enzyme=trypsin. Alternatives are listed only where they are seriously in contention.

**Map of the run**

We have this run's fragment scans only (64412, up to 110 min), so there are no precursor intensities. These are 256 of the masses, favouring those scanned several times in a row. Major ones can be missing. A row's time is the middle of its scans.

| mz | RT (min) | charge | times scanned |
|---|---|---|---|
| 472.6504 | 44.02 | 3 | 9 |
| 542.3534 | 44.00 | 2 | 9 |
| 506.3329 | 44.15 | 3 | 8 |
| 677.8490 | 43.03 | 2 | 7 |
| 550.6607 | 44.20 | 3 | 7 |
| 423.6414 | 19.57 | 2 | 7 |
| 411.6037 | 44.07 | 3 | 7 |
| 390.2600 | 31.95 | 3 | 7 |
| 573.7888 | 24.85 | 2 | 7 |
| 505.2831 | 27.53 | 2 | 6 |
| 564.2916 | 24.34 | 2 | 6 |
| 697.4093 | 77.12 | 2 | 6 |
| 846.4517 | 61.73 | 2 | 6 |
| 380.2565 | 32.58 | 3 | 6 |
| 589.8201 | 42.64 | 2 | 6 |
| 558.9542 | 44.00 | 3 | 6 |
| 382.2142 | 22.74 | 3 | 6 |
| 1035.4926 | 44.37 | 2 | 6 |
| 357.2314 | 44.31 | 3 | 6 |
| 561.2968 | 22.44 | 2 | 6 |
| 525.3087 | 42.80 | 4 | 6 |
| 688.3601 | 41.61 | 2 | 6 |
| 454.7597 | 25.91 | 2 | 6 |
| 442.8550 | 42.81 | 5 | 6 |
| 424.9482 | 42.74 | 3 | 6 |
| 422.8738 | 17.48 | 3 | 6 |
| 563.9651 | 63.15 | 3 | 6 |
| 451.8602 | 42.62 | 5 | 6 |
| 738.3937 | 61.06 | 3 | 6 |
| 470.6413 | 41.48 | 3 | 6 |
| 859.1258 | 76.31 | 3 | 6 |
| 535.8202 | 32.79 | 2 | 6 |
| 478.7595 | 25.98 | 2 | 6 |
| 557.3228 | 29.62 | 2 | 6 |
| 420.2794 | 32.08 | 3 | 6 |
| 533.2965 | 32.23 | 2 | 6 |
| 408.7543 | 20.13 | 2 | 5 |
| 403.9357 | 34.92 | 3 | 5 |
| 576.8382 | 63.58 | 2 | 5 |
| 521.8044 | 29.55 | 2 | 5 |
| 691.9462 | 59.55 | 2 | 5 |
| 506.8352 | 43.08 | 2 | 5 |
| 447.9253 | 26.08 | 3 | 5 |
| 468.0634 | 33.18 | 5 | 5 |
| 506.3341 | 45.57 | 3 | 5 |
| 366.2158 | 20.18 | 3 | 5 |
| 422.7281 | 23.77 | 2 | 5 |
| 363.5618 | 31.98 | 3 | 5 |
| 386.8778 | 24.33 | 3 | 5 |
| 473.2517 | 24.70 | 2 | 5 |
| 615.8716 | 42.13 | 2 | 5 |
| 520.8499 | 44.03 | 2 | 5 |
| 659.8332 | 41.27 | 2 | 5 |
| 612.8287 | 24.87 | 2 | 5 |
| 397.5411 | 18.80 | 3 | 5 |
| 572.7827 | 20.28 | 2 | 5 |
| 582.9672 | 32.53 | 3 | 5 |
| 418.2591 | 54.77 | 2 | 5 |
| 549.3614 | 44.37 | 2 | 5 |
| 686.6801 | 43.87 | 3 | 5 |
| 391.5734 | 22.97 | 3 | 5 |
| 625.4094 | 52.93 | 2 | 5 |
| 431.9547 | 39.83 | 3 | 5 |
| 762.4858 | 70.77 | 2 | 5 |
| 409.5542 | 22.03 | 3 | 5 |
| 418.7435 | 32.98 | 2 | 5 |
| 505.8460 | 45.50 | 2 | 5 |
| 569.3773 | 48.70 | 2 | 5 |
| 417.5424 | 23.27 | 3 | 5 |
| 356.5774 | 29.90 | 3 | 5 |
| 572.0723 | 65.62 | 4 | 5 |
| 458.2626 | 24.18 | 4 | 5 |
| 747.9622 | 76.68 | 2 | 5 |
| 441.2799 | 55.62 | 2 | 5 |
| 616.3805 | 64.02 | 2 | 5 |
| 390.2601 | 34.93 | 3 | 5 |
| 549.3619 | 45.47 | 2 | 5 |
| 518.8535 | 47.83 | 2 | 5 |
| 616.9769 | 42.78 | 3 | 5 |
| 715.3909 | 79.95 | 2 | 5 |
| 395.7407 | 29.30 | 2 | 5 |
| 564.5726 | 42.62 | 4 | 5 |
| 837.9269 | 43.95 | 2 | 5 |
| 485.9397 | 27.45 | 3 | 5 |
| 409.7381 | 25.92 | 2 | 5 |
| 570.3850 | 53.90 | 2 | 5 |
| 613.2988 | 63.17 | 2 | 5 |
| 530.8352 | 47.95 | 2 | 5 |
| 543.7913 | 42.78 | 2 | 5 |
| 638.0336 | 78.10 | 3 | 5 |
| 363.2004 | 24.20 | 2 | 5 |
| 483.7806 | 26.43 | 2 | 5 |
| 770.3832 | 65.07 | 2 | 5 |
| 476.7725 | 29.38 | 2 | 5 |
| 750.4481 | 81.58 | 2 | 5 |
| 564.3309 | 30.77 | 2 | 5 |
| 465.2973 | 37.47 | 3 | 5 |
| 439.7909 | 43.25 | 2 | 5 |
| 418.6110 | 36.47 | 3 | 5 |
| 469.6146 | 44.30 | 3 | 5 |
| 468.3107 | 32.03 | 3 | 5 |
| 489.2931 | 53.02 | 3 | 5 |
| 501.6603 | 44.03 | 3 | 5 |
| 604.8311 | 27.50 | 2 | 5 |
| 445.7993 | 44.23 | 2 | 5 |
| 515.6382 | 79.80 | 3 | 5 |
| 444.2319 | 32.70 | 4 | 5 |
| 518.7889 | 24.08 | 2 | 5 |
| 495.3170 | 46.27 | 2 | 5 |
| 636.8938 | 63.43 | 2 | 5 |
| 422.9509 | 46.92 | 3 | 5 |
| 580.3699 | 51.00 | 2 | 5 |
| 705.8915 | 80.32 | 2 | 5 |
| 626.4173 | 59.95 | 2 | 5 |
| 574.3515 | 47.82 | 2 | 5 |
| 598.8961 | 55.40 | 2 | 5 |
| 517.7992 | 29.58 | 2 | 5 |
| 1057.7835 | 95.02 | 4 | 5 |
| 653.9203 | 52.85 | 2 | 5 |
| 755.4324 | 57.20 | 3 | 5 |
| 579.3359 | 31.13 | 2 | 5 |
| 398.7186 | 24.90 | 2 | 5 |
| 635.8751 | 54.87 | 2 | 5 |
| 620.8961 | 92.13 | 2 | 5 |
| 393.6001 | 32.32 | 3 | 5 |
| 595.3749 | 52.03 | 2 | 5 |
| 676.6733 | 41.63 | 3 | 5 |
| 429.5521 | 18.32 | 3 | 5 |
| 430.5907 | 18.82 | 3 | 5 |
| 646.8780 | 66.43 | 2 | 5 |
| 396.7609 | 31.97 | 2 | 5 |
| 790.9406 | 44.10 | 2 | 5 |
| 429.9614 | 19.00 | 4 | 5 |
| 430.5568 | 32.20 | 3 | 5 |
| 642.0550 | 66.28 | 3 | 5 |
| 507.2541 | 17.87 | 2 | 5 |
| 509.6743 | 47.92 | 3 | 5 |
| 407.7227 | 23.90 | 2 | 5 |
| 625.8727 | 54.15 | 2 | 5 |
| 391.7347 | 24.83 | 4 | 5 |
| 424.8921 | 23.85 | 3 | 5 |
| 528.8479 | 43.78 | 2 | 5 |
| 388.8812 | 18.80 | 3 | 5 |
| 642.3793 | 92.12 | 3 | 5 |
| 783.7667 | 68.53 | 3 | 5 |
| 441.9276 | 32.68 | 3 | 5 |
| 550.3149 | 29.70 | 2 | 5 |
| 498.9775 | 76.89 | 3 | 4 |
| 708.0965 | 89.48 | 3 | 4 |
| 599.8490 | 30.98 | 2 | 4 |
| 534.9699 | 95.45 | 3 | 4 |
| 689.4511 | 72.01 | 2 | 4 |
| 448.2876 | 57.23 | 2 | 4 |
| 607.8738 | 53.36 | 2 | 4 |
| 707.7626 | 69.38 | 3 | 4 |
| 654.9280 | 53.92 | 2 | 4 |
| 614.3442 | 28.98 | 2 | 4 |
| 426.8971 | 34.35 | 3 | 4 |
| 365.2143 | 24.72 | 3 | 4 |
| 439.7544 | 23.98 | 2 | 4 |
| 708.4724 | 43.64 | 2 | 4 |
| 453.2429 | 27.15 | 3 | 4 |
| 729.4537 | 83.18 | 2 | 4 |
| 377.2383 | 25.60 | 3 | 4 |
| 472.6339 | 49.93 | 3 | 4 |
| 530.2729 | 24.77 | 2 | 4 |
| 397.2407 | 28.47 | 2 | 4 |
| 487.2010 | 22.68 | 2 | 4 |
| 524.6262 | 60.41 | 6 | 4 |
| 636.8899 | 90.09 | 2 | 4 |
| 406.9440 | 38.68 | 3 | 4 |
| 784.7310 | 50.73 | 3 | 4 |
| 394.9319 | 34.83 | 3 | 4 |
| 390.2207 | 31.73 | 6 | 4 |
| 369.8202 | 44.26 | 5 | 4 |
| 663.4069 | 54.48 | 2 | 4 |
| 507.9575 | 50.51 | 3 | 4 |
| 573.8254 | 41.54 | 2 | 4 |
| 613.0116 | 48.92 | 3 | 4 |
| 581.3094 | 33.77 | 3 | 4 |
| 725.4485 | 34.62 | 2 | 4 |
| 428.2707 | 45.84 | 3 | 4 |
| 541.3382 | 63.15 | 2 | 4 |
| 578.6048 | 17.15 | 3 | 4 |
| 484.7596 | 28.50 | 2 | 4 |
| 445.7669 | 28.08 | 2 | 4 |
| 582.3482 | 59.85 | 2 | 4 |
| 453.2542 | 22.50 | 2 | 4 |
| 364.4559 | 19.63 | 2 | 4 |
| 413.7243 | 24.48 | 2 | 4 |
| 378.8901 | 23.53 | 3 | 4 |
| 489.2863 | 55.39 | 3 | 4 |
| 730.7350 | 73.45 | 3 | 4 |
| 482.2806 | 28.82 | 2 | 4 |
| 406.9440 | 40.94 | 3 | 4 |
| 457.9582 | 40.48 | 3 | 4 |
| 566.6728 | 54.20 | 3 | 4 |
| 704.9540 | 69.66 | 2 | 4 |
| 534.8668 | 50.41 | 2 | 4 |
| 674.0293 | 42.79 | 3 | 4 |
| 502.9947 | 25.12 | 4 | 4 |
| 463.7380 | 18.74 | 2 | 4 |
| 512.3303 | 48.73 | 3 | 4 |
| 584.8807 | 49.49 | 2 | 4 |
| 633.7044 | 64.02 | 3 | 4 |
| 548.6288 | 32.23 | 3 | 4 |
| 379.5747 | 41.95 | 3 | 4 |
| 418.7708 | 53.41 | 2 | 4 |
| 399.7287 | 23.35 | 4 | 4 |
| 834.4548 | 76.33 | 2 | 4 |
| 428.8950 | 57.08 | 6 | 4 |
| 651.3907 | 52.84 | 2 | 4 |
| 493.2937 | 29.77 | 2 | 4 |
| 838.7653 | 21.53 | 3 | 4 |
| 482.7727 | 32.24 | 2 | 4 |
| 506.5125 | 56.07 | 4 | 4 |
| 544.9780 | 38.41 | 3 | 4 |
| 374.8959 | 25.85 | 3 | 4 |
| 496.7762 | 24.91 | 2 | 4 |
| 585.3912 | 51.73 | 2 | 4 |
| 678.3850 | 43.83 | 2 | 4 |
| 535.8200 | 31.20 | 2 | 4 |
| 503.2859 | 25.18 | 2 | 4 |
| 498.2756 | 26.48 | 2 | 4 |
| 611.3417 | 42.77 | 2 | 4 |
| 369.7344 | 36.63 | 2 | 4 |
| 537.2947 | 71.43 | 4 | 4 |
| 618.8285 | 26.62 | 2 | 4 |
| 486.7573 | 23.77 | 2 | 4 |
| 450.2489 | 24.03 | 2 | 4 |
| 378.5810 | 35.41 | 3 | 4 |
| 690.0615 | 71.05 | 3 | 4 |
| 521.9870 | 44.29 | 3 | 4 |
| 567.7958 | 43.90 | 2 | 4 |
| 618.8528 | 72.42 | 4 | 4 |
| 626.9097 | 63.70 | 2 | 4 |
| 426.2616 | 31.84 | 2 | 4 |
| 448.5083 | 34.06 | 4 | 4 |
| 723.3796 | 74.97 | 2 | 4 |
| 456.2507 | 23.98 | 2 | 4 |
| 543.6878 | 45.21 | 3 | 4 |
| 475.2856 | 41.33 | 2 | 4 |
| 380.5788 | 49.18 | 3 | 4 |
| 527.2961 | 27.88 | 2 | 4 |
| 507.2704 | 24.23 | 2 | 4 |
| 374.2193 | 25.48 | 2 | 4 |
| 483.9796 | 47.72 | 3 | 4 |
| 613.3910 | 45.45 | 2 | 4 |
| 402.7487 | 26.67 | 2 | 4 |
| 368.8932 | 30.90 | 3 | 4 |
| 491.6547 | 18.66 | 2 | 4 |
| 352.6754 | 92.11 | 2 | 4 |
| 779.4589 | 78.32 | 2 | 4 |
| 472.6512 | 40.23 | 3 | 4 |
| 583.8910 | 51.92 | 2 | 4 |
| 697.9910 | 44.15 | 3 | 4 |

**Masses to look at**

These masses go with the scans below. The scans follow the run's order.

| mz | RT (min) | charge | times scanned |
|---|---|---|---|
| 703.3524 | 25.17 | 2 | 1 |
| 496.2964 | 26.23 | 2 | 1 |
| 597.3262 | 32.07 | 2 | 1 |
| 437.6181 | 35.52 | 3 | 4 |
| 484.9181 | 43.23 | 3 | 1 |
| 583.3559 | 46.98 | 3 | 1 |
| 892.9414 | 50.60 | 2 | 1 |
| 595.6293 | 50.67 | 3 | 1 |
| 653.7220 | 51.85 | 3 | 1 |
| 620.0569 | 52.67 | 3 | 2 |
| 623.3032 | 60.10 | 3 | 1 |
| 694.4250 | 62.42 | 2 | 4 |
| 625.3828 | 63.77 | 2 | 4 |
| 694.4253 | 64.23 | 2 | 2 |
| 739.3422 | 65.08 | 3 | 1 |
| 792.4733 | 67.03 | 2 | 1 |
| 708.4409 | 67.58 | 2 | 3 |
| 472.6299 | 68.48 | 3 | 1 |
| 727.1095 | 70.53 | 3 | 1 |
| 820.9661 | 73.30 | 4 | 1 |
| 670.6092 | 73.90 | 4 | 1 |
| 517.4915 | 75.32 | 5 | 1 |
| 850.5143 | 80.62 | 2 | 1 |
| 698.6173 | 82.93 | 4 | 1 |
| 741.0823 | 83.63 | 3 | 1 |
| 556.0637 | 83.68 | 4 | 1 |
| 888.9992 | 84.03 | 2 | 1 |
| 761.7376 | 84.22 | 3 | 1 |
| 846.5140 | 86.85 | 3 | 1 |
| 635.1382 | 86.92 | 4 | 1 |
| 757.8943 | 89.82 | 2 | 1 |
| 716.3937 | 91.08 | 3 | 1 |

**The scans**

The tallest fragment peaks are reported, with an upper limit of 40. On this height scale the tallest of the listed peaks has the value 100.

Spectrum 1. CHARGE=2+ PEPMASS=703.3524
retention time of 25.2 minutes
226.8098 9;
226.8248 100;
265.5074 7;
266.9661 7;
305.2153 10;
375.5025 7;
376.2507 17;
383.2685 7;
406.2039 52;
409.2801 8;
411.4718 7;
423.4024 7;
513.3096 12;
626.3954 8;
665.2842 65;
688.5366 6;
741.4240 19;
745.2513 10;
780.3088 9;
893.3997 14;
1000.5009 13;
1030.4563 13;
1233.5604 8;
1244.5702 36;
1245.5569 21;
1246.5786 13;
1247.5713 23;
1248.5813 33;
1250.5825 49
Putative peptide: (tmtpro)-AHIDSGDSSGR
Est. probability: 99%
Marked peaks: 665.2842: y7; 406.2039: y4; 741.4240: b4; 376.2507: b1; 893.3997: y9; 1030.4563: y10; 1000.5009: b7; 513.3096: b2; 305.2153: intact tag; 780.3088: y8; 626.3954: b3

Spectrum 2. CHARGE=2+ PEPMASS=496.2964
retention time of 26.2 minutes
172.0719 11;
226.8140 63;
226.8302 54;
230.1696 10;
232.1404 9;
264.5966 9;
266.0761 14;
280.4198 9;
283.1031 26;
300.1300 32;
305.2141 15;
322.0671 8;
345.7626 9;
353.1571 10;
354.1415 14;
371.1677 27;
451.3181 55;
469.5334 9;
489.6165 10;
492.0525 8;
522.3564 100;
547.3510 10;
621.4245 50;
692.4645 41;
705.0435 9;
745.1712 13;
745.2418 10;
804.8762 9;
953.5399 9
Putative peptide: NGQAVAK(tmtpro)
Est. probability: 99%
Marked peaks: 522.3564: y2; 451.3181: y1; 621.4245: y3; 692.4645: y4; 300.1300: b3; 371.1677: b4; 283.1031: b3-NH3; 305.2141: intact tag; 354.1415: b4-NH3; 172.0719: b2; 353.1571: b4-H2O

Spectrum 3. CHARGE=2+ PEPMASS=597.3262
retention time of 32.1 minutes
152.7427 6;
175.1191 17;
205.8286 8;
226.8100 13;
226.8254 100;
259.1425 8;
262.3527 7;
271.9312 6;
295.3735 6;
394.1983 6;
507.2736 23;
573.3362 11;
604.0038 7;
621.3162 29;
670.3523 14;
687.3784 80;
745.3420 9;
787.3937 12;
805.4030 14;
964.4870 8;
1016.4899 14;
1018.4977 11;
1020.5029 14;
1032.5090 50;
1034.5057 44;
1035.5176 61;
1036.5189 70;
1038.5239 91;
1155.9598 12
Putative peptide: (tmtpro)-SDNPSITR
Est. probability: 98%
Marked peaks: 687.3784: y6; 621.3162: b3; 507.2736: b2; 175.1191: y1; 805.4030: b5; 670.3523: y6-NH3; 787.3937: b5-H2O; 573.3362: y5; 259.1425: y2-NH3

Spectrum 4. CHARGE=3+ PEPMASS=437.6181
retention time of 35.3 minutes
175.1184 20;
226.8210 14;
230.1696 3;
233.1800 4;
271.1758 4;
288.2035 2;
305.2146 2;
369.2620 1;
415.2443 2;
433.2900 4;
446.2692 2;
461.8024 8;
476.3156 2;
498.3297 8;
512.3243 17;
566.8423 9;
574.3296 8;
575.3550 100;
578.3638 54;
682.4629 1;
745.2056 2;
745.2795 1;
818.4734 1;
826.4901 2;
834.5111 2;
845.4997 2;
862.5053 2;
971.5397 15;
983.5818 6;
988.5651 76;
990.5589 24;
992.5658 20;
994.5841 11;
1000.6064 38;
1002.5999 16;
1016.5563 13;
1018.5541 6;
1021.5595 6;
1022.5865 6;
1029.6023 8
Putative peptide: (tmtpro)-K(tmtpro)GAGTLR
Est. probability: 90%
Marked peaks: 175.1184: y1; 512.3243: b5 2+; 574.3296: y6; 461.8024: b4 2+; 271.1758: y2-NH3; 433.2900: b3 2+; 288.2035: y2; 446.2692: y4; 305.2146: intact tag; 369.2620: b1 2+

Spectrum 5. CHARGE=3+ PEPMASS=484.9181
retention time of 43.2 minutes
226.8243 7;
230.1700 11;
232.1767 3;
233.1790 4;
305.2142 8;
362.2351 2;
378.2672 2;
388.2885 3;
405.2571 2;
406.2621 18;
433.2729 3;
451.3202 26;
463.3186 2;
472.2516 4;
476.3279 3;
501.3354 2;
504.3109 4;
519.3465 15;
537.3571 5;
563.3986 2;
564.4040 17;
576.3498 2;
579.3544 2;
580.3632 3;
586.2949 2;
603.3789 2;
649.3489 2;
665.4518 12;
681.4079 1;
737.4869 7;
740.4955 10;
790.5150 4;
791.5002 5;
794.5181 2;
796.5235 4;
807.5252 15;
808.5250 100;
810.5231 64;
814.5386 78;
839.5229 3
Putative peptide: (tmtpro)-QESAFNPEAR
Est. probability: 90%
Marked peaks: 305.2142: intact tag; 472.2516: y4; 433.2729: b1; 649.3489: b3; 586.2949: y5

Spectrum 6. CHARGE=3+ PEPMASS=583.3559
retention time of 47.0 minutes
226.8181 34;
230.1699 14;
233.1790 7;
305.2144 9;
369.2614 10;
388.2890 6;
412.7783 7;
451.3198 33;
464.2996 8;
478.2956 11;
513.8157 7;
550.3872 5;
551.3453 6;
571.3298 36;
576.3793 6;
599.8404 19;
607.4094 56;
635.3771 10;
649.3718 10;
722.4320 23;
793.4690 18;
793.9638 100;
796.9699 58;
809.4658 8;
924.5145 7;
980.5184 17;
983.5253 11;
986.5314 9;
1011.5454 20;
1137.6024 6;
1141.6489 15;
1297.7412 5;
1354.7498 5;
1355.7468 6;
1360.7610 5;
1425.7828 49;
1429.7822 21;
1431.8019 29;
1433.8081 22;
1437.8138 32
Putative peptide: (tmtpro)-K(tmtpro)SMADGVK(tmtpro)
Est. probability: 99%
Marked peaks: 607.4094: y3; 571.3298: b5 2+; 451.3198: y1; 722.4320: y4; 1011.5454: y7; 599.8404: b6 2+; 793.4690: y5; 1141.6489: b5; 478.2956: b3 2+; 649.3718: b7 2+; 369.2614: b1 2+; 305.2144: intact tag; 412.7783: b2 2+; 924.5145: y6; 513.8157: b4 2+; 550.3872: y2; 1297.7412: b7

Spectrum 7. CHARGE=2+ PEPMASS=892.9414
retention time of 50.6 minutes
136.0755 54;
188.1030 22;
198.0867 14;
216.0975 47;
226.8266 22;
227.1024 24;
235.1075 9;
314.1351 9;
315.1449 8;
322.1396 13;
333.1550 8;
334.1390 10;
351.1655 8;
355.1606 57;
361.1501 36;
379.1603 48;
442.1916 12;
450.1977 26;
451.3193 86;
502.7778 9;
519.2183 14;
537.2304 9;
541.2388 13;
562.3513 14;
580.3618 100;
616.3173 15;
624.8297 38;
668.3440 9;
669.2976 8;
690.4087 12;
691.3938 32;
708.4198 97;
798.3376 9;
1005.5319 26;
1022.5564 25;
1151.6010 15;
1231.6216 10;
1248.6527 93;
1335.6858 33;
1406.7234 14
Putative peptide: NTYASPEQWQEK(tmtpro)
Est. probability: 99%
Marked peaks: 580.3618: y2; 708.4198: y3; 1248.6527: y7; 451.3193: y1; 355.1606: internal PEQ; 136.0755: Y immonium; 379.1603: b3; 216.0975: b2; 624.8297: y7 2+; 361.1501: b3-H2O; 1335.6858: y8; 691.3938: y3-NH3; 450.1977: b4; 1005.5319: y5-NH3; 1022.5564: y5; 227.1024: internal PE; 188.1030: a2; 616.3173: y7-NH3 2+; 1151.6010: y6; 519.2183: b5-H2O; 562.3513: y2-H2O; 198.0867: b2-H2O; 1406.7234: y9; 322.1396: internal YAS; 541.2388: internal PEQW; 690.4087: y3-H2O; 442.1916: internal SPEQ; 1231.6216: y7-NH3; 314.1351: internal SPE; 537.2304: b5; 235.1075: internal YA; 798.3376: internal PEQWQE; 668.3440: y8 2+; 315.1449: internal QW; 351.1655: a3; 669.2976: internal PEQWQ

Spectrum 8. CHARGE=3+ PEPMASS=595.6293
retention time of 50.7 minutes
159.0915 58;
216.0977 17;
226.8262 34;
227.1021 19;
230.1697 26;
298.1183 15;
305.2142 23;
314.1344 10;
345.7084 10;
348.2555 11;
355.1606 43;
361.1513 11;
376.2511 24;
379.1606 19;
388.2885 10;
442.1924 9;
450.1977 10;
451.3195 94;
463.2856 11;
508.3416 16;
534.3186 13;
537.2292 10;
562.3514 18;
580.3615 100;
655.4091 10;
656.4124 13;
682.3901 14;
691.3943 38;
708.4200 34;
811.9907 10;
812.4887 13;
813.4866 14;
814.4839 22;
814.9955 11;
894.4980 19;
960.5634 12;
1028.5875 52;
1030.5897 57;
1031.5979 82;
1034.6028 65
Same neutral mass as scan 7, in a different charge state and at about the same time. Shared peaks include scan 7's b2, b3, b4, b5, y1, y2 and y3.
Putative peptide: NTYASPEQWQEK(tmtpro)
Est. probability: 99%
Marked peaks: 580.3615: y2; 451.3195: y1; 159.0915: W immonium; 355.1606: internal PEQ; 691.3943: y3-NH3; 708.4200: y3; 305.2142: intact tag; 227.1021: internal PE; 894.4980: y4; 379.1606: b3; 562.3514: y2-H2O; 216.0977: b2; 361.1513: b3-H2O; 314.1344: internal SPE; 537.2292: b5; 345.7084: y3-H2O 2+; 450.1977: b4; 442.1924: internal SPEQ

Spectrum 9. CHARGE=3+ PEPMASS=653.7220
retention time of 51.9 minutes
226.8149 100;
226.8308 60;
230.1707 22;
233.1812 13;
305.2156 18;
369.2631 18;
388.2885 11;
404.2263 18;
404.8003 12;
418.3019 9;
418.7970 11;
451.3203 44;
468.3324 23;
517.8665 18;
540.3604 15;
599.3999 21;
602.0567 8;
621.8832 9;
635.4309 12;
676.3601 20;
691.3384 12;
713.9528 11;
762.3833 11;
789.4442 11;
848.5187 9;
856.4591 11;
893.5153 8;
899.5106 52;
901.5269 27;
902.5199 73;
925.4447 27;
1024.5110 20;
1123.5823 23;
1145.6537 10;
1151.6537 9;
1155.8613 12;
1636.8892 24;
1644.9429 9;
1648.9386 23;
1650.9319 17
Putative peptide: (tmtpro)-K(tmtpro)VVVYAGTEASAR
Est. probability: 99%
Marked peaks: 925.4447: y9; 1123.5823: y11; 468.3324: b3 2+; 599.3999: b5 2+; 1024.5110: y10; 404.2263: y4; 517.8665: b4 2+; 305.2156: intact tag; 369.2631: b1 2+; 691.3384: y7; 762.3833: y8; 418.7970: b2 2+; 713.9528: b8 2+

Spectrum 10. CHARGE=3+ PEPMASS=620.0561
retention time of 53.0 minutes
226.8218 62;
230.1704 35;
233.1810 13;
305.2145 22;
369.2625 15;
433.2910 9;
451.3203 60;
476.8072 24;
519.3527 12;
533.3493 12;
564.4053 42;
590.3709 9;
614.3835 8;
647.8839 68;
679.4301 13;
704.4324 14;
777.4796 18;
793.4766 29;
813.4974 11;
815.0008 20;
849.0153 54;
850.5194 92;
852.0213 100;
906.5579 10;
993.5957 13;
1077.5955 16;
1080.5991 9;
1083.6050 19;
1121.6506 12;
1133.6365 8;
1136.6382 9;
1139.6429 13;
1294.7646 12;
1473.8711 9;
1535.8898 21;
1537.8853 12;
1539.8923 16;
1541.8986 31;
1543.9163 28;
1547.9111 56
Putative peptide: (tmtpro)-K(tmtpro)QSINDLK(tmtpro)
Est. probability: 99%
Marked peaks: 647.8839: b6 2+; 451.3203: y1; 564.4053: y2; 793.4766: y4; 476.8072: b3 2+; 305.2145: intact tag; 369.2625: b1 2+; 704.4324: b7 2+; 993.5957: y6; 679.4301: y3; 533.3493: b4 2+; 1294.7646: b6; 1121.6506: y7; 906.5579: y5; 590.3709: b5 2+; 433.2910: b2 2+; 614.3835: precursor-NH3 3+

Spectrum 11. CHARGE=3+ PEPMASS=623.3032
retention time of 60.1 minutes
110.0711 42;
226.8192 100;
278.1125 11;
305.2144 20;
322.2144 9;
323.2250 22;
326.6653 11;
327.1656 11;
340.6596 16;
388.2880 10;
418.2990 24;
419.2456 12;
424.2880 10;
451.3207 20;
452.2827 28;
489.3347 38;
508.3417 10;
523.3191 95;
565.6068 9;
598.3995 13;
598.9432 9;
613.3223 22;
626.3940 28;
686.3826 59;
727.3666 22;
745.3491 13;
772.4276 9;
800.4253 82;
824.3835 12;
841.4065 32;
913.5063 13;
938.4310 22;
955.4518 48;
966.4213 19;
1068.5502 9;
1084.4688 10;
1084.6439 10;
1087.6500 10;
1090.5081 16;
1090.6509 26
Putative peptide: no reliable match
A peptide near this m/z would explain some peaks: (tmtpro)-FAYNINNNGHMLR, 3+, precursor 623.32. Ions: 419.2456: y3; 523.3191: b2; 613.3223: y5; 686.3826: b3; 727.3666: y6; 800.4253: b4; 841.4065: y7; 913.5063: b5; 955.4518: y8

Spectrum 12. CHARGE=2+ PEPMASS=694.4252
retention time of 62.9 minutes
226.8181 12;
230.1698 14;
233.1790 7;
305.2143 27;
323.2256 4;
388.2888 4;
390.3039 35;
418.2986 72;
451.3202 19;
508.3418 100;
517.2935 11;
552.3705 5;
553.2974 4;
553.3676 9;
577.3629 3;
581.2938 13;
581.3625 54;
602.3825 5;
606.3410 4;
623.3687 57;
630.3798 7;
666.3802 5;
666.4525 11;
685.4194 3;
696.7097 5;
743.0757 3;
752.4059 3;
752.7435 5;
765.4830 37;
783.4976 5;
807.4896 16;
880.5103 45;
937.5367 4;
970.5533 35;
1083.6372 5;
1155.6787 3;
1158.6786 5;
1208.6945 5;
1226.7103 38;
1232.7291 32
Putative peptide: (tmtpro)-IYLAN(deam)GK(tmtpro)
Est. probability: 98%
Marked peaks: 508.3418: y2; 418.2986: b1; 623.3687: y3; 581.3625: b2; 880.5103: b5; 765.4830: b4; 970.5533: y6; 390.3039: a1; 305.2143: intact tag; 451.3202: y1; 807.4896: y5; 666.4525: a3; 553.3676: a2; 937.5367: b6; 606.3410: y3-NH3; 685.4194: precursor-H2O 2+

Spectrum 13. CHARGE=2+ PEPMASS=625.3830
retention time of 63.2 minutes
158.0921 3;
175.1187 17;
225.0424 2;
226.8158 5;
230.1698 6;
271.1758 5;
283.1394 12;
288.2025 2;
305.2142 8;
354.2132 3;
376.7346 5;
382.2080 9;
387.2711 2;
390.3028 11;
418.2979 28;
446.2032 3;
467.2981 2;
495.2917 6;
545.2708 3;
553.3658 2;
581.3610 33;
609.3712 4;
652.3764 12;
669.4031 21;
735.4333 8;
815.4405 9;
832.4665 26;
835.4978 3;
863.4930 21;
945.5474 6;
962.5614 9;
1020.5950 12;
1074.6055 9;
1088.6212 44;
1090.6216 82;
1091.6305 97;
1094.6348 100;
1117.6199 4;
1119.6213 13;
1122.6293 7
Putative peptide: (tmtpro)-IYPGQVLR
Est. probability: 99%
Marked peaks: 581.3610: b2; 418.2979: b1; 832.4665: y7; 669.4031: y6; 863.4930: b5; 175.1187: y1; 652.3764: y6-NH3; 283.1394: internal PGQ; 390.3028: a1; 962.5614: b6; 382.2080: internal PGQV; 815.4405: y7-NH3; 735.4333: b4; 305.2142: intact tag; 495.2917: internal PGQVL; 271.1758: y2-NH3; 446.2032: internal YPGQ; 835.4978: a5; 158.0921: y1-NH3; 288.2025: y2; 553.3658: a2; 387.2711: y3

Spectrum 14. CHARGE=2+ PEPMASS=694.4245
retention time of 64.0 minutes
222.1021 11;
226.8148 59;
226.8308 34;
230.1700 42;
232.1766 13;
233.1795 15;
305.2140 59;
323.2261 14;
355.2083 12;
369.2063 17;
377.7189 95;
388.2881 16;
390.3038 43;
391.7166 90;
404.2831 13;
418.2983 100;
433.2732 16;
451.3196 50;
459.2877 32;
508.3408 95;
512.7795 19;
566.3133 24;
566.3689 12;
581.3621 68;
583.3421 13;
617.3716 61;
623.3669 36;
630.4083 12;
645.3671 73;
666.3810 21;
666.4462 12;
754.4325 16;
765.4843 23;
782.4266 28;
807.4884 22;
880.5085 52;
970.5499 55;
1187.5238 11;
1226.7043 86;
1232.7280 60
The same precursor as scan 12. Recurring here: that scan's b2, b4, b5, y1, y2, y3, y5 and y6.
Putative peptide: (tmtpro)-IYLAN(deam)GK(tmtpro)
Est. probability: 99%
Marked peaks: 418.2983: b1; 508.3408: y2; 581.3621: b2; 305.2140: intact tag; 970.5499: y6; 880.5085: b5; 451.3196: y1; 390.3038: a1; 623.3669: y3; 765.4843: b4; 807.4884: y5; 666.4462: a3

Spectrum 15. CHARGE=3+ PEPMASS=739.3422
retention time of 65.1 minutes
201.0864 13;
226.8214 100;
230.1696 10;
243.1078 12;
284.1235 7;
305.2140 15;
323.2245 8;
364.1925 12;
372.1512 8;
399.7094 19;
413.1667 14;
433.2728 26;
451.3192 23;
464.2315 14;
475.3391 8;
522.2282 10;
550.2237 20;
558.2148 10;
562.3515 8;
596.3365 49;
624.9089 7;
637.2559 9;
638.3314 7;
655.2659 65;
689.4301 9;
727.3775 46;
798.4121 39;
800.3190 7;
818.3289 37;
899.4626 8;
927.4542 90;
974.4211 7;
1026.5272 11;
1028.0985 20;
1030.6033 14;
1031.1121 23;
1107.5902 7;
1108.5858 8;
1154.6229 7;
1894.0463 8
Putative peptide: (tmtpro)-QYMAEVESGVYPGEEHS
Est. probability: 99%
Marked peaks: 927.4542: b5; 655.2659: y6; 596.3365: b2; 727.3775: b3; 798.4121: b4; 818.3289: y7; 433.2728: b1; 550.2237: internal PGEEH; 305.2140: intact tag; 413.1667: internal PGEE; 201.0864: internal AE; 243.1078: y2; 1026.5272: b6; 522.2282: y10-H2O 2+; 558.2148: y5; 637.2559: y6-H2O; 899.4626: a5; 372.1512: y3; 800.3190: y7-H2O; 974.4211: y9; 284.1235: internal PGE

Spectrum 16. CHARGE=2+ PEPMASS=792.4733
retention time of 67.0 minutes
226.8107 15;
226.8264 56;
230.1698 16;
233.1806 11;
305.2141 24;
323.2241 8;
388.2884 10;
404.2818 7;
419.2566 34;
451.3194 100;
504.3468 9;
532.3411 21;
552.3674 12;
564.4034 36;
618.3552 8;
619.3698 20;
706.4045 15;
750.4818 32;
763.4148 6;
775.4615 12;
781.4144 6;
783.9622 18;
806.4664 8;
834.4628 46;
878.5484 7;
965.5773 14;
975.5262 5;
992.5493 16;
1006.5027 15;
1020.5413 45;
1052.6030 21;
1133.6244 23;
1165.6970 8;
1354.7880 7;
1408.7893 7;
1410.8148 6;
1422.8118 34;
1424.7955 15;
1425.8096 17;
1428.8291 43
Putative peptide: (tmtpro)-NISSQWIK(tmtpro)
Est. probability: 99%
Marked peaks: 451.3194: y1; 834.4628: b5; 1020.5413: b6; 564.4034: y2; 419.2566: b1; 750.4818: y3; 305.2141: intact tag; 1133.6244: b7; 1052.6030: y6; 532.3411: b2; 619.3698: b3; 783.9622: precursor-NH3 2+; 992.5493: a6; 706.4045: b4; 965.5773: y5; 504.3468: a2; 1165.6970: y7; 806.4664: a5; 878.5484: y4

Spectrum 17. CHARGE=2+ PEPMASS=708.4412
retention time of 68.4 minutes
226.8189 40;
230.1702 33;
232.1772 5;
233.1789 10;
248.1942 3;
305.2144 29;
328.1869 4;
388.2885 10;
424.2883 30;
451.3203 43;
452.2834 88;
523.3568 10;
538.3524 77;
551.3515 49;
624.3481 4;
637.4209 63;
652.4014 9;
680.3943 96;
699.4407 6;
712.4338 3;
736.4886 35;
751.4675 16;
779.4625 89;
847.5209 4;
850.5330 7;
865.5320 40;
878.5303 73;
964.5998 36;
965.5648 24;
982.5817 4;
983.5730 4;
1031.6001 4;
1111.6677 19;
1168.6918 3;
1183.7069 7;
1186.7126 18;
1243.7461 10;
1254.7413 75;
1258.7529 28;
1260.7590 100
Putative peptide: (tmtpro)-FVEVVSK(tmtpro)
Est. probability: 99%
Marked peaks: 680.3943: b3; 779.4625: b4; 452.2834: b1; 538.3524: y2; 878.5303: b5; 637.4209: y3; 551.3515: b2; 451.3203: y1; 865.5320: y5; 964.5998: y6; 736.4886: y4; 424.2883: a1; 305.2144: intact tag; 965.5648: b6; 751.4675: a4; 523.3568: a2; 652.4014: a3; 850.5330: a5; 699.4407: precursor-H2O 2+; 847.5209: y5-H2O; 328.1869: internal VEV

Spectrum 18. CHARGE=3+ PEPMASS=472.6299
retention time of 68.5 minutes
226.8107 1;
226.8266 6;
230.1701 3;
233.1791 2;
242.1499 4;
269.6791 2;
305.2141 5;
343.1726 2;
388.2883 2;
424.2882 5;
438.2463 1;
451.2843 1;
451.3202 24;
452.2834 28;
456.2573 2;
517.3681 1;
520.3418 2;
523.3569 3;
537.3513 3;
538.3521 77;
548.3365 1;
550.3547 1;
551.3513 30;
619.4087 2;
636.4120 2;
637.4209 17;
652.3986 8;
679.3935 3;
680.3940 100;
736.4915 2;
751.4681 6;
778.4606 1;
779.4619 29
The same neutral mass as scan 17, at another charge and at about the same time. The peaks in common include scan 17's b1, b2, b3, b4, y1, y2, y3 and y4.
Putative peptide: (tmtpro)-FVEVVSK(tmtpro)
Est. probability: 99%
Marked peaks: 680.3940: b3; 538.3521: y2; 551.3513: b2; 779.4619: b4; 452.2834: b1; 451.3202: y1; 637.4209: y3; 652.3986: a3; 751.4681: a4; 305.2141: intact tag; 424.2882: a1; 523.3569: a2; 520.3418: y2-H2O; 736.4915: y4; 619.4087: y3-H2O; 269.6791: y2 2+

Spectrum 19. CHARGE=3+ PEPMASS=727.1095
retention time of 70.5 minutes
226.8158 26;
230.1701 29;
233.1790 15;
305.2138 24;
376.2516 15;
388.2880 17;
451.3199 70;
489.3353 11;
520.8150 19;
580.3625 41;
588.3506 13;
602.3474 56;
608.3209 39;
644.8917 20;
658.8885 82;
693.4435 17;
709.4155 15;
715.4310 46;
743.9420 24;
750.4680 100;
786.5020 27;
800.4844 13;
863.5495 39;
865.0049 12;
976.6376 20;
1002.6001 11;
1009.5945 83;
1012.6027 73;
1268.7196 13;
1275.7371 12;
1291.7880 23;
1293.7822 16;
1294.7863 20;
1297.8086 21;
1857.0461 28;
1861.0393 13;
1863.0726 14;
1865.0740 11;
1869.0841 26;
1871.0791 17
Putative peptide: (tmtpro)-STDK(tmtpro)YLIGLEK(tmtpro)
Est. probability: 99%
Marked peaks: 750.4680: y4; 658.8885: b6 2+; 451.3199: y1; 602.3474: b5 2+; 715.4310: b7 2+; 580.3625: y2; 608.3209: b3; 863.5495: y5; 786.5020: y8 2+; 305.2138: intact tag; 743.9420: b8 2+; 976.6376: y6; 520.8150: b4 2+; 693.4435: y3; 800.4844: b9 2+; 865.0049: b10 2+

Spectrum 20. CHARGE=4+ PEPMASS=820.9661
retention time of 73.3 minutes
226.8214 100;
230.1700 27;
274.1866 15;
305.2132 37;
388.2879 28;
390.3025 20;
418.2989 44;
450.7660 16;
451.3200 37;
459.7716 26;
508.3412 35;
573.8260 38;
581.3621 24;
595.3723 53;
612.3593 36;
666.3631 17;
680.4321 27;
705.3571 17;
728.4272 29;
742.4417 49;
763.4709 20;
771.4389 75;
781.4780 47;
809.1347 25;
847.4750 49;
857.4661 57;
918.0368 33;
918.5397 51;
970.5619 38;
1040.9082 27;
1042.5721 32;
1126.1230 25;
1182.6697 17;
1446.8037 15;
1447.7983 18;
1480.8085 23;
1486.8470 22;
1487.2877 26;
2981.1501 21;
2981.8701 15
Putative peptide: (tmtpro)-IYVTHLDANAK(tmtpro)PLHEIDFSGK(tmtpro)
Est. probability: 99%
Marked peaks: 857.4661: y5; 595.3723: y3; 918.5397: b5; 742.4417: y4; 781.4780: b4; 418.2989: b1; 970.5619: y6; 573.8260: b7 2+; 451.3200: y1; 305.2132: intact tag; 612.3593: b11 3+; 508.3412: y2; 918.0368: b11 2+; 680.4321: b3; 459.7716: b5 2+; 581.3621: b2; 390.3025: a1; 763.4709: b4-H2O; 1447.7983: y10 isotope; 666.3631: b9 2+; 705.3571: internal PLHEID; 450.7660: b5-H2O 2+; 1446.8037: y10

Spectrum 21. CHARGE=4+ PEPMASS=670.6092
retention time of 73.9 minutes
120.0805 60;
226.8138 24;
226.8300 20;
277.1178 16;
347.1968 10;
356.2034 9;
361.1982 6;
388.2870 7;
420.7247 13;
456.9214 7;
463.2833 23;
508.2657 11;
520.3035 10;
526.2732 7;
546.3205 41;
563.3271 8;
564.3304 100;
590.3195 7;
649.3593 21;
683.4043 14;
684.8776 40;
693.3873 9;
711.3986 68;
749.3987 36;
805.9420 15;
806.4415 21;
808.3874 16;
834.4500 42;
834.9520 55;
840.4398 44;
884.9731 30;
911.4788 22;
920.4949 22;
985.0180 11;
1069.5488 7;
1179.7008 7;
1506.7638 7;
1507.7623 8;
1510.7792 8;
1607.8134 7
Putative peptide: (tmtpro)-GTTFEATGLEAGK(tmtpro)HYFWR
Est. probability: 99%
Marked peaks: 564.3304: b3; 711.3986: b4; 120.0805: F immonium; 834.9520: y11 2+ isotope; 840.4398: b5; 834.4500: y11 2+; 546.3205: b3-H2O; 684.8776: y8 2+; 749.3987: y9 2+; 884.9731: y12 2+; 463.2833: b2; 911.4788: b6; 920.4949: y13 2+; 649.3593: y7 2+; 806.4415: y10 2+ isotope; 277.1178: internal FE; 808.3874: y5; 805.9420: y10 2+; 683.4043: a4; 508.2657: y3; 985.0180: y14 2+; 693.3873: b4-H2O; 1069.5488: b8; 456.9214: y8 3+; 590.3195: y12 3+; 361.1982: y2

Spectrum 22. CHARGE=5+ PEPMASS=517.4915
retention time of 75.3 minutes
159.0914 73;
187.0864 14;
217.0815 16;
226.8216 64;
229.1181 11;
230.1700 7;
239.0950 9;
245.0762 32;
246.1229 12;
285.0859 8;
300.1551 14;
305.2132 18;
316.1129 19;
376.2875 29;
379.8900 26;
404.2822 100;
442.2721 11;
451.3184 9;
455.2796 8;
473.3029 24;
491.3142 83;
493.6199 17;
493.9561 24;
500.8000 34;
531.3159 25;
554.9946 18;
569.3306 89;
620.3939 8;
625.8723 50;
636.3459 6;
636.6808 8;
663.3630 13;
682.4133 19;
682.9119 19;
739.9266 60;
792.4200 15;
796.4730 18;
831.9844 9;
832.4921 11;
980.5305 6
Putative peptide: (tmtpro)-VSWDEALDLIHQQHK(tmtpro)R
Est. probability: 99%
Marked peaks: 404.2822: b1; 569.3306: y6 2+; 491.3142: b2; 159.0914: W immonium; 739.9266: y9 2+; 625.8723: y7 2+; 500.8000: y5 2+; 245.0762: internal DE; 376.2875: a1; 379.8900: y6 3+; 531.3159: y10 3+; 473.3029: b2-H2O; 493.9561: y9 3+ isotope; 682.9119: y8 2+ isotope; 682.4133: y8 2+; 316.1129: internal DEA; 796.4730: y10 2+; 305.2132: intact tag; 554.9946: y11 3+; 493.6199: y9 3+; 217.0815: internal DE-CO; 792.4200: b4; 300.1551: internal ALD; 229.1181: internal LD; 832.4921: y11 2+ isotope; 831.9844: y11 2+; 636.6808: y13 3+ isotope; 455.2796: y8 3+; 636.3459: y13 3+

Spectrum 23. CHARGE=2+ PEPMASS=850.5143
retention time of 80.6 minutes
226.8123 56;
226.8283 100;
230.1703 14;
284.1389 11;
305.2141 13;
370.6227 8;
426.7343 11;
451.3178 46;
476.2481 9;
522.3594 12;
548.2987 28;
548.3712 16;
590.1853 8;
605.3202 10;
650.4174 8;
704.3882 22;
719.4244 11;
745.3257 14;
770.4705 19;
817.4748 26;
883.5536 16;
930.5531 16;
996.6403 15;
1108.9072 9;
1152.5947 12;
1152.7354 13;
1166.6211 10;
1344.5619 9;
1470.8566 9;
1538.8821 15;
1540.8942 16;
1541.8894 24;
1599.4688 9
Putative peptide: (tmtpro)-GADGVLITFAK(tmtpro)
Est. probability: 99%
Marked peaks: 451.3178: y1; 548.2987: b3; 817.4748: b6; 704.3882: b5; 770.4705: y4; 883.5536: y5; 930.5531: b7; 996.6403: y6; 305.2141: intact tag; 1152.7354: y8; 522.3594: y2; 605.3202: b4

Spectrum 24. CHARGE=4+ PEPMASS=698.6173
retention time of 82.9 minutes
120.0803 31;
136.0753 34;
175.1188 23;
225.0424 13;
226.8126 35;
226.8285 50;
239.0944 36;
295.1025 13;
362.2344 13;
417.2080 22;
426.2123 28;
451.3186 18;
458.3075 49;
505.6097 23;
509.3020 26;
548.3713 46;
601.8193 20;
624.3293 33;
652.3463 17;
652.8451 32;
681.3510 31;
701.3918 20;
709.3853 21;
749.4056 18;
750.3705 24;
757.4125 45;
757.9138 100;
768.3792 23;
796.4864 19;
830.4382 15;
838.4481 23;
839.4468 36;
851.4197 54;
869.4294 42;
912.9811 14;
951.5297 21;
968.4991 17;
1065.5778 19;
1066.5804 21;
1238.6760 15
Putative peptide: (tmtpro)-GFDGSTVFYPLTHNLHQDGILR
Est. probability: 99%
Marked peaks: 851.4197: b6-H2O; 458.3075: y4; 757.4125: y13 2+; 869.4294: b6; 136.0753: Y immonium; 624.3293: b3; 681.3510: b4; 120.0803: F immonium; 509.3020: b2; 750.3705: b5-H2O; 838.4481: y7; 768.3792: b5; 175.1188: y1; 1066.5804: y9 isotope; 951.5297: y8; 601.8193: y10 2+; 701.3918: y6; 1065.5778: y9; 652.3463: y11 2+; 968.4991: b7; 830.4382: y14-NH3 2+; 362.2344: b1

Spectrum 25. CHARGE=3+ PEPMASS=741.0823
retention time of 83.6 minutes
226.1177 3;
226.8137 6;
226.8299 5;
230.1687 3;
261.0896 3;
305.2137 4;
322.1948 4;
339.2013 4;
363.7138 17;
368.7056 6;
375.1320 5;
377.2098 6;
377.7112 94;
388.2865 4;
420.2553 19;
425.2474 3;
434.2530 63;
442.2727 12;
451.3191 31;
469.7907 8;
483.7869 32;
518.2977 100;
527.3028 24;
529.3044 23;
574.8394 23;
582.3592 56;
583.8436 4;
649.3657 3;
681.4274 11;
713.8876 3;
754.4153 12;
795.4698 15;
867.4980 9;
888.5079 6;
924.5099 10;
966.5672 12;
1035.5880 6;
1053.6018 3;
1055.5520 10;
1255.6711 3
Putative peptide: (tmtpro)-HSPQLVSIMENVMK(tmtpro)
Est. probability: 99%
Marked peaks: 518.2977: b7-H2O 2+; 377.7112: b4 2+; 434.2530: b5 2+; 582.3592: y2; 483.7869: b6 2+; 451.3191: y1; 527.3028: b7 2+; 574.8394: b8-H2O 2+; 529.3044: b2; 795.4698: y4; 442.2727: b1; 966.5672: b6; 754.4153: b4; 681.4274: y3; 924.5099: y5; 1055.5520: y6; 867.4980: b5; 1035.5880: b7-H2O; 368.7056: b4-H2O 2+; 375.1320: internal MEN; 583.8436: b8 2+; 305.2137: intact tag; 339.2013: internal PQL; 713.8876: b10 2+; 1053.6018: b7; 425.2474: b5-H2O 2+; 226.1177: internal PQ; 649.3657: b9 2+; 261.0896: internal ME; 1255.6711: y8

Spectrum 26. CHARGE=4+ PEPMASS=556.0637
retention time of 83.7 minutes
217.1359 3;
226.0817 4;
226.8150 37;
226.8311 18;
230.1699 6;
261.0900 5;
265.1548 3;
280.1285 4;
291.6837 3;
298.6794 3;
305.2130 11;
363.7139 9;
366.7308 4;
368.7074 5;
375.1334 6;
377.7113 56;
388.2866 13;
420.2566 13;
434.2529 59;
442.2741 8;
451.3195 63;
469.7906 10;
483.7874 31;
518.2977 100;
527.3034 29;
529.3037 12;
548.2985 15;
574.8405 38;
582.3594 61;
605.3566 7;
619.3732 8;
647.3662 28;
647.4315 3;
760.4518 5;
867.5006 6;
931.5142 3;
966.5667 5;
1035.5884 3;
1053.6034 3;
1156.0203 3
The same neutral mass as scan 25, in a different charge state and at about the same time. Recurring here: scan 25's b5, b5 2+, b6, b6 2+, b7, b7 2+, y1 and y2.
Putative peptide: (tmtpro)-HSPQLVSIMENVMK(tmtpro)
Est. probability: 99%
Marked peaks: 518.2977: b7-H2O 2+; 451.3195: y1; 582.3594: y2; 434.2529: b5 2+; 377.7113: b4 2+; 574.8405: b8-H2O 2+; 483.7874: b6 2+; 527.3034: b7 2+; 529.3037: b2; 305.2130: intact tag; 442.2741: b1; 375.1334: internal MEN; 867.5006: b5; 261.0900: internal ME; 368.7074: b4-H2O 2+; 966.5667: b6; 1053.6034: b7; 265.1548: b2 2+; 291.6837: y2 2+; 1035.5884: b7-H2O

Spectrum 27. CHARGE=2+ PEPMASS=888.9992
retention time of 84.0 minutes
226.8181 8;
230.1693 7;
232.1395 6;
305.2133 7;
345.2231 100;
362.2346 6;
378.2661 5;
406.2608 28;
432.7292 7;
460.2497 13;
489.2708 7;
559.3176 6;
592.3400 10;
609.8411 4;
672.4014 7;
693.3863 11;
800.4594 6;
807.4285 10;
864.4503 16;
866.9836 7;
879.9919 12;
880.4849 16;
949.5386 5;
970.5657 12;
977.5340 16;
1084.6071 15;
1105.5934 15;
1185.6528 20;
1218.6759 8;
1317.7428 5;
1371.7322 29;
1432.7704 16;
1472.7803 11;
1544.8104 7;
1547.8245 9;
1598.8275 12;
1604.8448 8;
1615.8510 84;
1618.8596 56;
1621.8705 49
Putative peptide: (tmtpro)-TWTNGLQLVDLGR
Est. probability: 99%
Marked peaks: 345.2231: y3; 1371.7322: y12; 406.2608: b1; 1185.6528: y11; 977.5340: b6; 1432.7704: b10; 864.4503: b5; 880.4849: precursor-NH3 2+; 1105.5934: b7; 1084.6071: y10; 460.2497: y4; 970.5657: y9; 879.9919: precursor-H2O 2+; 693.3863: b3; 807.4285: b4; 592.3400: b2; 1218.6759: b8; 672.4014: y6; 305.2133: intact tag; 800.4594: y7; 559.3176: y5; 232.1395: y2; 1317.7428: b9; 949.5386: a6; 378.2661: a1

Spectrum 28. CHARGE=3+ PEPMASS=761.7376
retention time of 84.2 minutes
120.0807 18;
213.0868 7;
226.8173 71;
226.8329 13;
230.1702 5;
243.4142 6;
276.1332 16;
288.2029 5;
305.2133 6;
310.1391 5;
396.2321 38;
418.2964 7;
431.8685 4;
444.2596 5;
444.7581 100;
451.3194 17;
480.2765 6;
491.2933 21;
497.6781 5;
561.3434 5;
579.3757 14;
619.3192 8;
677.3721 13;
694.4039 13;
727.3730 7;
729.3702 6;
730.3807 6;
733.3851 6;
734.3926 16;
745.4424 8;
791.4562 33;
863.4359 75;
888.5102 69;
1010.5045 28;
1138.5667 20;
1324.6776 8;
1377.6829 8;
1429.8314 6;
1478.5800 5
Putative peptide: (tmtpro)-WWGEFQVSAPPDQK(tmtpro)
Est. probability: 99%
Marked peaks: 444.7581: y5 2+; 863.4359: b4; 888.5102: y5; 396.2321: y4 2+; 791.4562: y4; 1010.5045: b5; 491.2933: b1; 1138.5667: b6; 120.0807: F immonium; 451.3194: y1; 734.3926: b3; 276.1332: internal FQ; 579.3757: y2; 677.3721: b2; 694.4039: y3; 1377.6829: b9-H2O; 213.0868: internal PD; 480.2765: y6 2+; 305.2133: intact tag; 310.1391: internal PPD

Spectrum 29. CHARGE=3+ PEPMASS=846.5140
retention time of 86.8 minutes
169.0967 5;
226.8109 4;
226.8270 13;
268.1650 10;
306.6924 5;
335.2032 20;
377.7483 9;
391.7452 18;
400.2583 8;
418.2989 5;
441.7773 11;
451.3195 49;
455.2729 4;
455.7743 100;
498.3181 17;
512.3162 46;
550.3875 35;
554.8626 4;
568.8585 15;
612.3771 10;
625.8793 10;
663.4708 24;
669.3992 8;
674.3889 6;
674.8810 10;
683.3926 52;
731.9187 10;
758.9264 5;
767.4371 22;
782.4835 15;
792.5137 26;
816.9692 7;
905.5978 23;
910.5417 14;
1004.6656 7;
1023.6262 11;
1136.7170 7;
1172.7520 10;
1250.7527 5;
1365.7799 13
Putative peptide: (tmtpro)-IGHGIQIINDPAVLELVK(tmtpro)
Est. probability: 99%
Marked peaks: 455.7743: b6 2+; 683.3926: b10 2+; 451.3195: y1; 512.3162: b7 2+; 550.3875: y2; 792.5137: y4; 663.4708: y3; 905.5978: y5; 767.4371: b12 2+; 335.2032: b4 2+; 391.7452: b5 2+; 782.4835: b5; 568.8585: b8 2+; 910.5417: b6; 1365.7799: b10; 1023.6262: b7; 268.1650: internal PAV; 731.9187: b11 2+; 674.8810: b10-NH3 2+; 612.3771: b3; 1172.7520: y8; 625.8793: b9 2+; 669.3992: b4; 816.9692: b13 2+; 1004.6656: y6; 1136.7170: b8; 674.3889: b10-H2O 2+; 758.9264: b12-NH3 2+; 169.0967: internal PA; 1250.7527: b9; 418.2989: b1; 306.6924: b3 2+

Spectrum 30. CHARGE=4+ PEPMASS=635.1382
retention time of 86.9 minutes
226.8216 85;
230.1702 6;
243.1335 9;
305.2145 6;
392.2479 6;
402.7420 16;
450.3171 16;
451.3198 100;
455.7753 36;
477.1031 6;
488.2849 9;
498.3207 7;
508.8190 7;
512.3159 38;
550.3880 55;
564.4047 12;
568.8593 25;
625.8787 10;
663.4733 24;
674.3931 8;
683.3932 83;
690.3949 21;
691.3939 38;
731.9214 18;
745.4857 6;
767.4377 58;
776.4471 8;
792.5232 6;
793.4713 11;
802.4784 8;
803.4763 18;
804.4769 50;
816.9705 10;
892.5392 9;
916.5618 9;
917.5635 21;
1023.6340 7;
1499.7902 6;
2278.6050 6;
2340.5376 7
The same neutral mass as scan 29, at another charge and at about the same time. Recurring here: scan 29's b10 2+, b11 2+, b12 2+, b13 2+, y1, y2, y3 and y4.
Putative peptide: (tmtpro)-IGHGIQIINDPAVLELVK(tmtpro)
Est. probability: 99%
Marked peaks: 451.3198: y1; 683.3932: b10 2+; 767.4377: b12 2+; 550.3880: y2; 512.3159: b7 2+; 455.7753: b6 2+; 568.8593: b8 2+; 663.4733: y3; 731.9214: b11 2+; 625.8787: b9 2+; 816.9705: b13 2+; 243.1335: internal LE; 892.5392: b6-H2O; 674.3931: b10-H2O 2+; 1023.6340: b7; 305.2145: intact tag; 792.5232: y4

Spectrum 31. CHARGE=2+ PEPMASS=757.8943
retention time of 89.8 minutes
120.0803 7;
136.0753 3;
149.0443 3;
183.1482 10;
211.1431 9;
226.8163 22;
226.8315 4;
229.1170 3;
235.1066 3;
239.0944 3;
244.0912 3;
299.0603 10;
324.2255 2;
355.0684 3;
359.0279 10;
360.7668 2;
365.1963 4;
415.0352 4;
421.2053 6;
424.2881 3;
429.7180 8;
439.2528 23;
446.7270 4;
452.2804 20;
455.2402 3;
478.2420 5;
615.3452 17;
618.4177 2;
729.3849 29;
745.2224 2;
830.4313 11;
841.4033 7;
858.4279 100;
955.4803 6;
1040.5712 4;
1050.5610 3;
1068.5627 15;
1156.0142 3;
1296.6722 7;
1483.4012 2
Putative peptide: unknown

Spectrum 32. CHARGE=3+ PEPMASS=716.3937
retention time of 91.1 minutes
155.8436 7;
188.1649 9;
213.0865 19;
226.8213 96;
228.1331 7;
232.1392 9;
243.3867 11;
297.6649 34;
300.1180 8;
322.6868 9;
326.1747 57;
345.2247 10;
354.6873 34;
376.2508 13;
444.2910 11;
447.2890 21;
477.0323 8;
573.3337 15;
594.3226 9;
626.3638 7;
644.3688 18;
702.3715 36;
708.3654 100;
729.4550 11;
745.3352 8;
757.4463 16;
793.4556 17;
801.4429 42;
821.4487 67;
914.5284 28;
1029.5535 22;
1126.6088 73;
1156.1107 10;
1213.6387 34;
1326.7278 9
Putative peptide: (tmtpro)-AAM(ox)GGLLSPDIVEEVLGR
Est. probability: 99%
Marked peaks: 708.3654: b5; 1126.6088: y10; 821.4487: b6; 801.4429: y7; 702.3715: y6; 1213.6387: y11; 914.5284: y8; 1029.5535: y9; 447.2890: b2; 213.0865: internal PD; 644.3688: b5-CH4SO; 793.4556: a6; 757.4463: b6-CH4SO; 573.3337: y5; 376.2508: b1; 444.2910: y4; 345.2247: y3; 1326.7278: y12; 232.1392: y2; 594.3226: b3; 300.1180: internal SPD; 228.1331: internal GGL

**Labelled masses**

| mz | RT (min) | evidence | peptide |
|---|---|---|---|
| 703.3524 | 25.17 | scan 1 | (tmtpro)-AHIDSGDSSGR |
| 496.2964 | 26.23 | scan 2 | NGQAVAK(tmtpro) |
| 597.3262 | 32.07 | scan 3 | (tmtpro)-SDNPSITR |
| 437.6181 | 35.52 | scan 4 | (tmtpro)-K(tmtpro)GAGTLR |
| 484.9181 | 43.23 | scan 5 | (tmtpro)-QESAFNPEAR |
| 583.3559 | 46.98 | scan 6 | (tmtpro)-K(tmtpro)SMADGVK(tmtpro) |
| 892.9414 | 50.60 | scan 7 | NTYASPEQWQEK(tmtpro) |
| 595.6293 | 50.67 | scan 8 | NTYASPEQWQEK(tmtpro) |
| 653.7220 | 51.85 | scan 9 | (tmtpro)-K(tmtpro)VVVYAGTEASAR |
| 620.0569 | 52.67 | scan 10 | (tmtpro)-K(tmtpro)QSINDLK(tmtpro) |
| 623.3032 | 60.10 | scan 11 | unassigned |
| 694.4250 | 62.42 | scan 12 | (tmtpro)-IYLAN(deam)GK(tmtpro) |
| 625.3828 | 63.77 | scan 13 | (tmtpro)-IYPGQVLR |
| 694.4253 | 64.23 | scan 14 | (tmtpro)-IYLAN(deam)GK(tmtpro) |
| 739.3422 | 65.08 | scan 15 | (tmtpro)-QYMAEVESGVYPGEEHS |
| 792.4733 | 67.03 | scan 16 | (tmtpro)-NISSQWIK(tmtpro) |
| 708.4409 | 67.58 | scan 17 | (tmtpro)-FVEVVSK(tmtpro) |
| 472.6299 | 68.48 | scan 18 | (tmtpro)-FVEVVSK(tmtpro) |
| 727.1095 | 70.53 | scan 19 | (tmtpro)-STDK(tmtpro)YLIGLEK(tmtpro) |
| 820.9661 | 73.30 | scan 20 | (tmtpro)-IYVTHLDANAK(tmtpro)PLHEIDFSGK(tmtpro) |
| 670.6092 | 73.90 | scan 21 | (tmtpro)-GTTFEATGLEAGK(tmtpro)HYFWR |
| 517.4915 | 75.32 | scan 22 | (tmtpro)-VSWDEALDLIHQQHK(tmtpro)R |
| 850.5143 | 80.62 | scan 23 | (tmtpro)-GADGVLITFAK(tmtpro) |
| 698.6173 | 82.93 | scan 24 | (tmtpro)-GFDGSTVFYPLTHNLHQDGILR |
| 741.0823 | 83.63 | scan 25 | (tmtpro)-HSPQLVSIMENVMK(tmtpro) |
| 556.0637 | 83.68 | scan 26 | (tmtpro)-HSPQLVSIMENVMK(tmtpro) |
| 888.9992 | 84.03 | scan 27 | (tmtpro)-TWTNGLQLVDLGR |
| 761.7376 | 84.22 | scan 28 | (tmtpro)-WWGEFQVSAPPDQK(tmtpro) |
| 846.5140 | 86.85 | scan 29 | (tmtpro)-IGHGIQIINDPAVLELVK(tmtpro) |
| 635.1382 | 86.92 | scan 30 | (tmtpro)-IGHGIQIINDPAVLELVK(tmtpro) |
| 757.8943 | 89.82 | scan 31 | unassigned |
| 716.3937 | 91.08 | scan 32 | (tmtpro)-AAM(ox)GGLLSPDIVEEVLGR |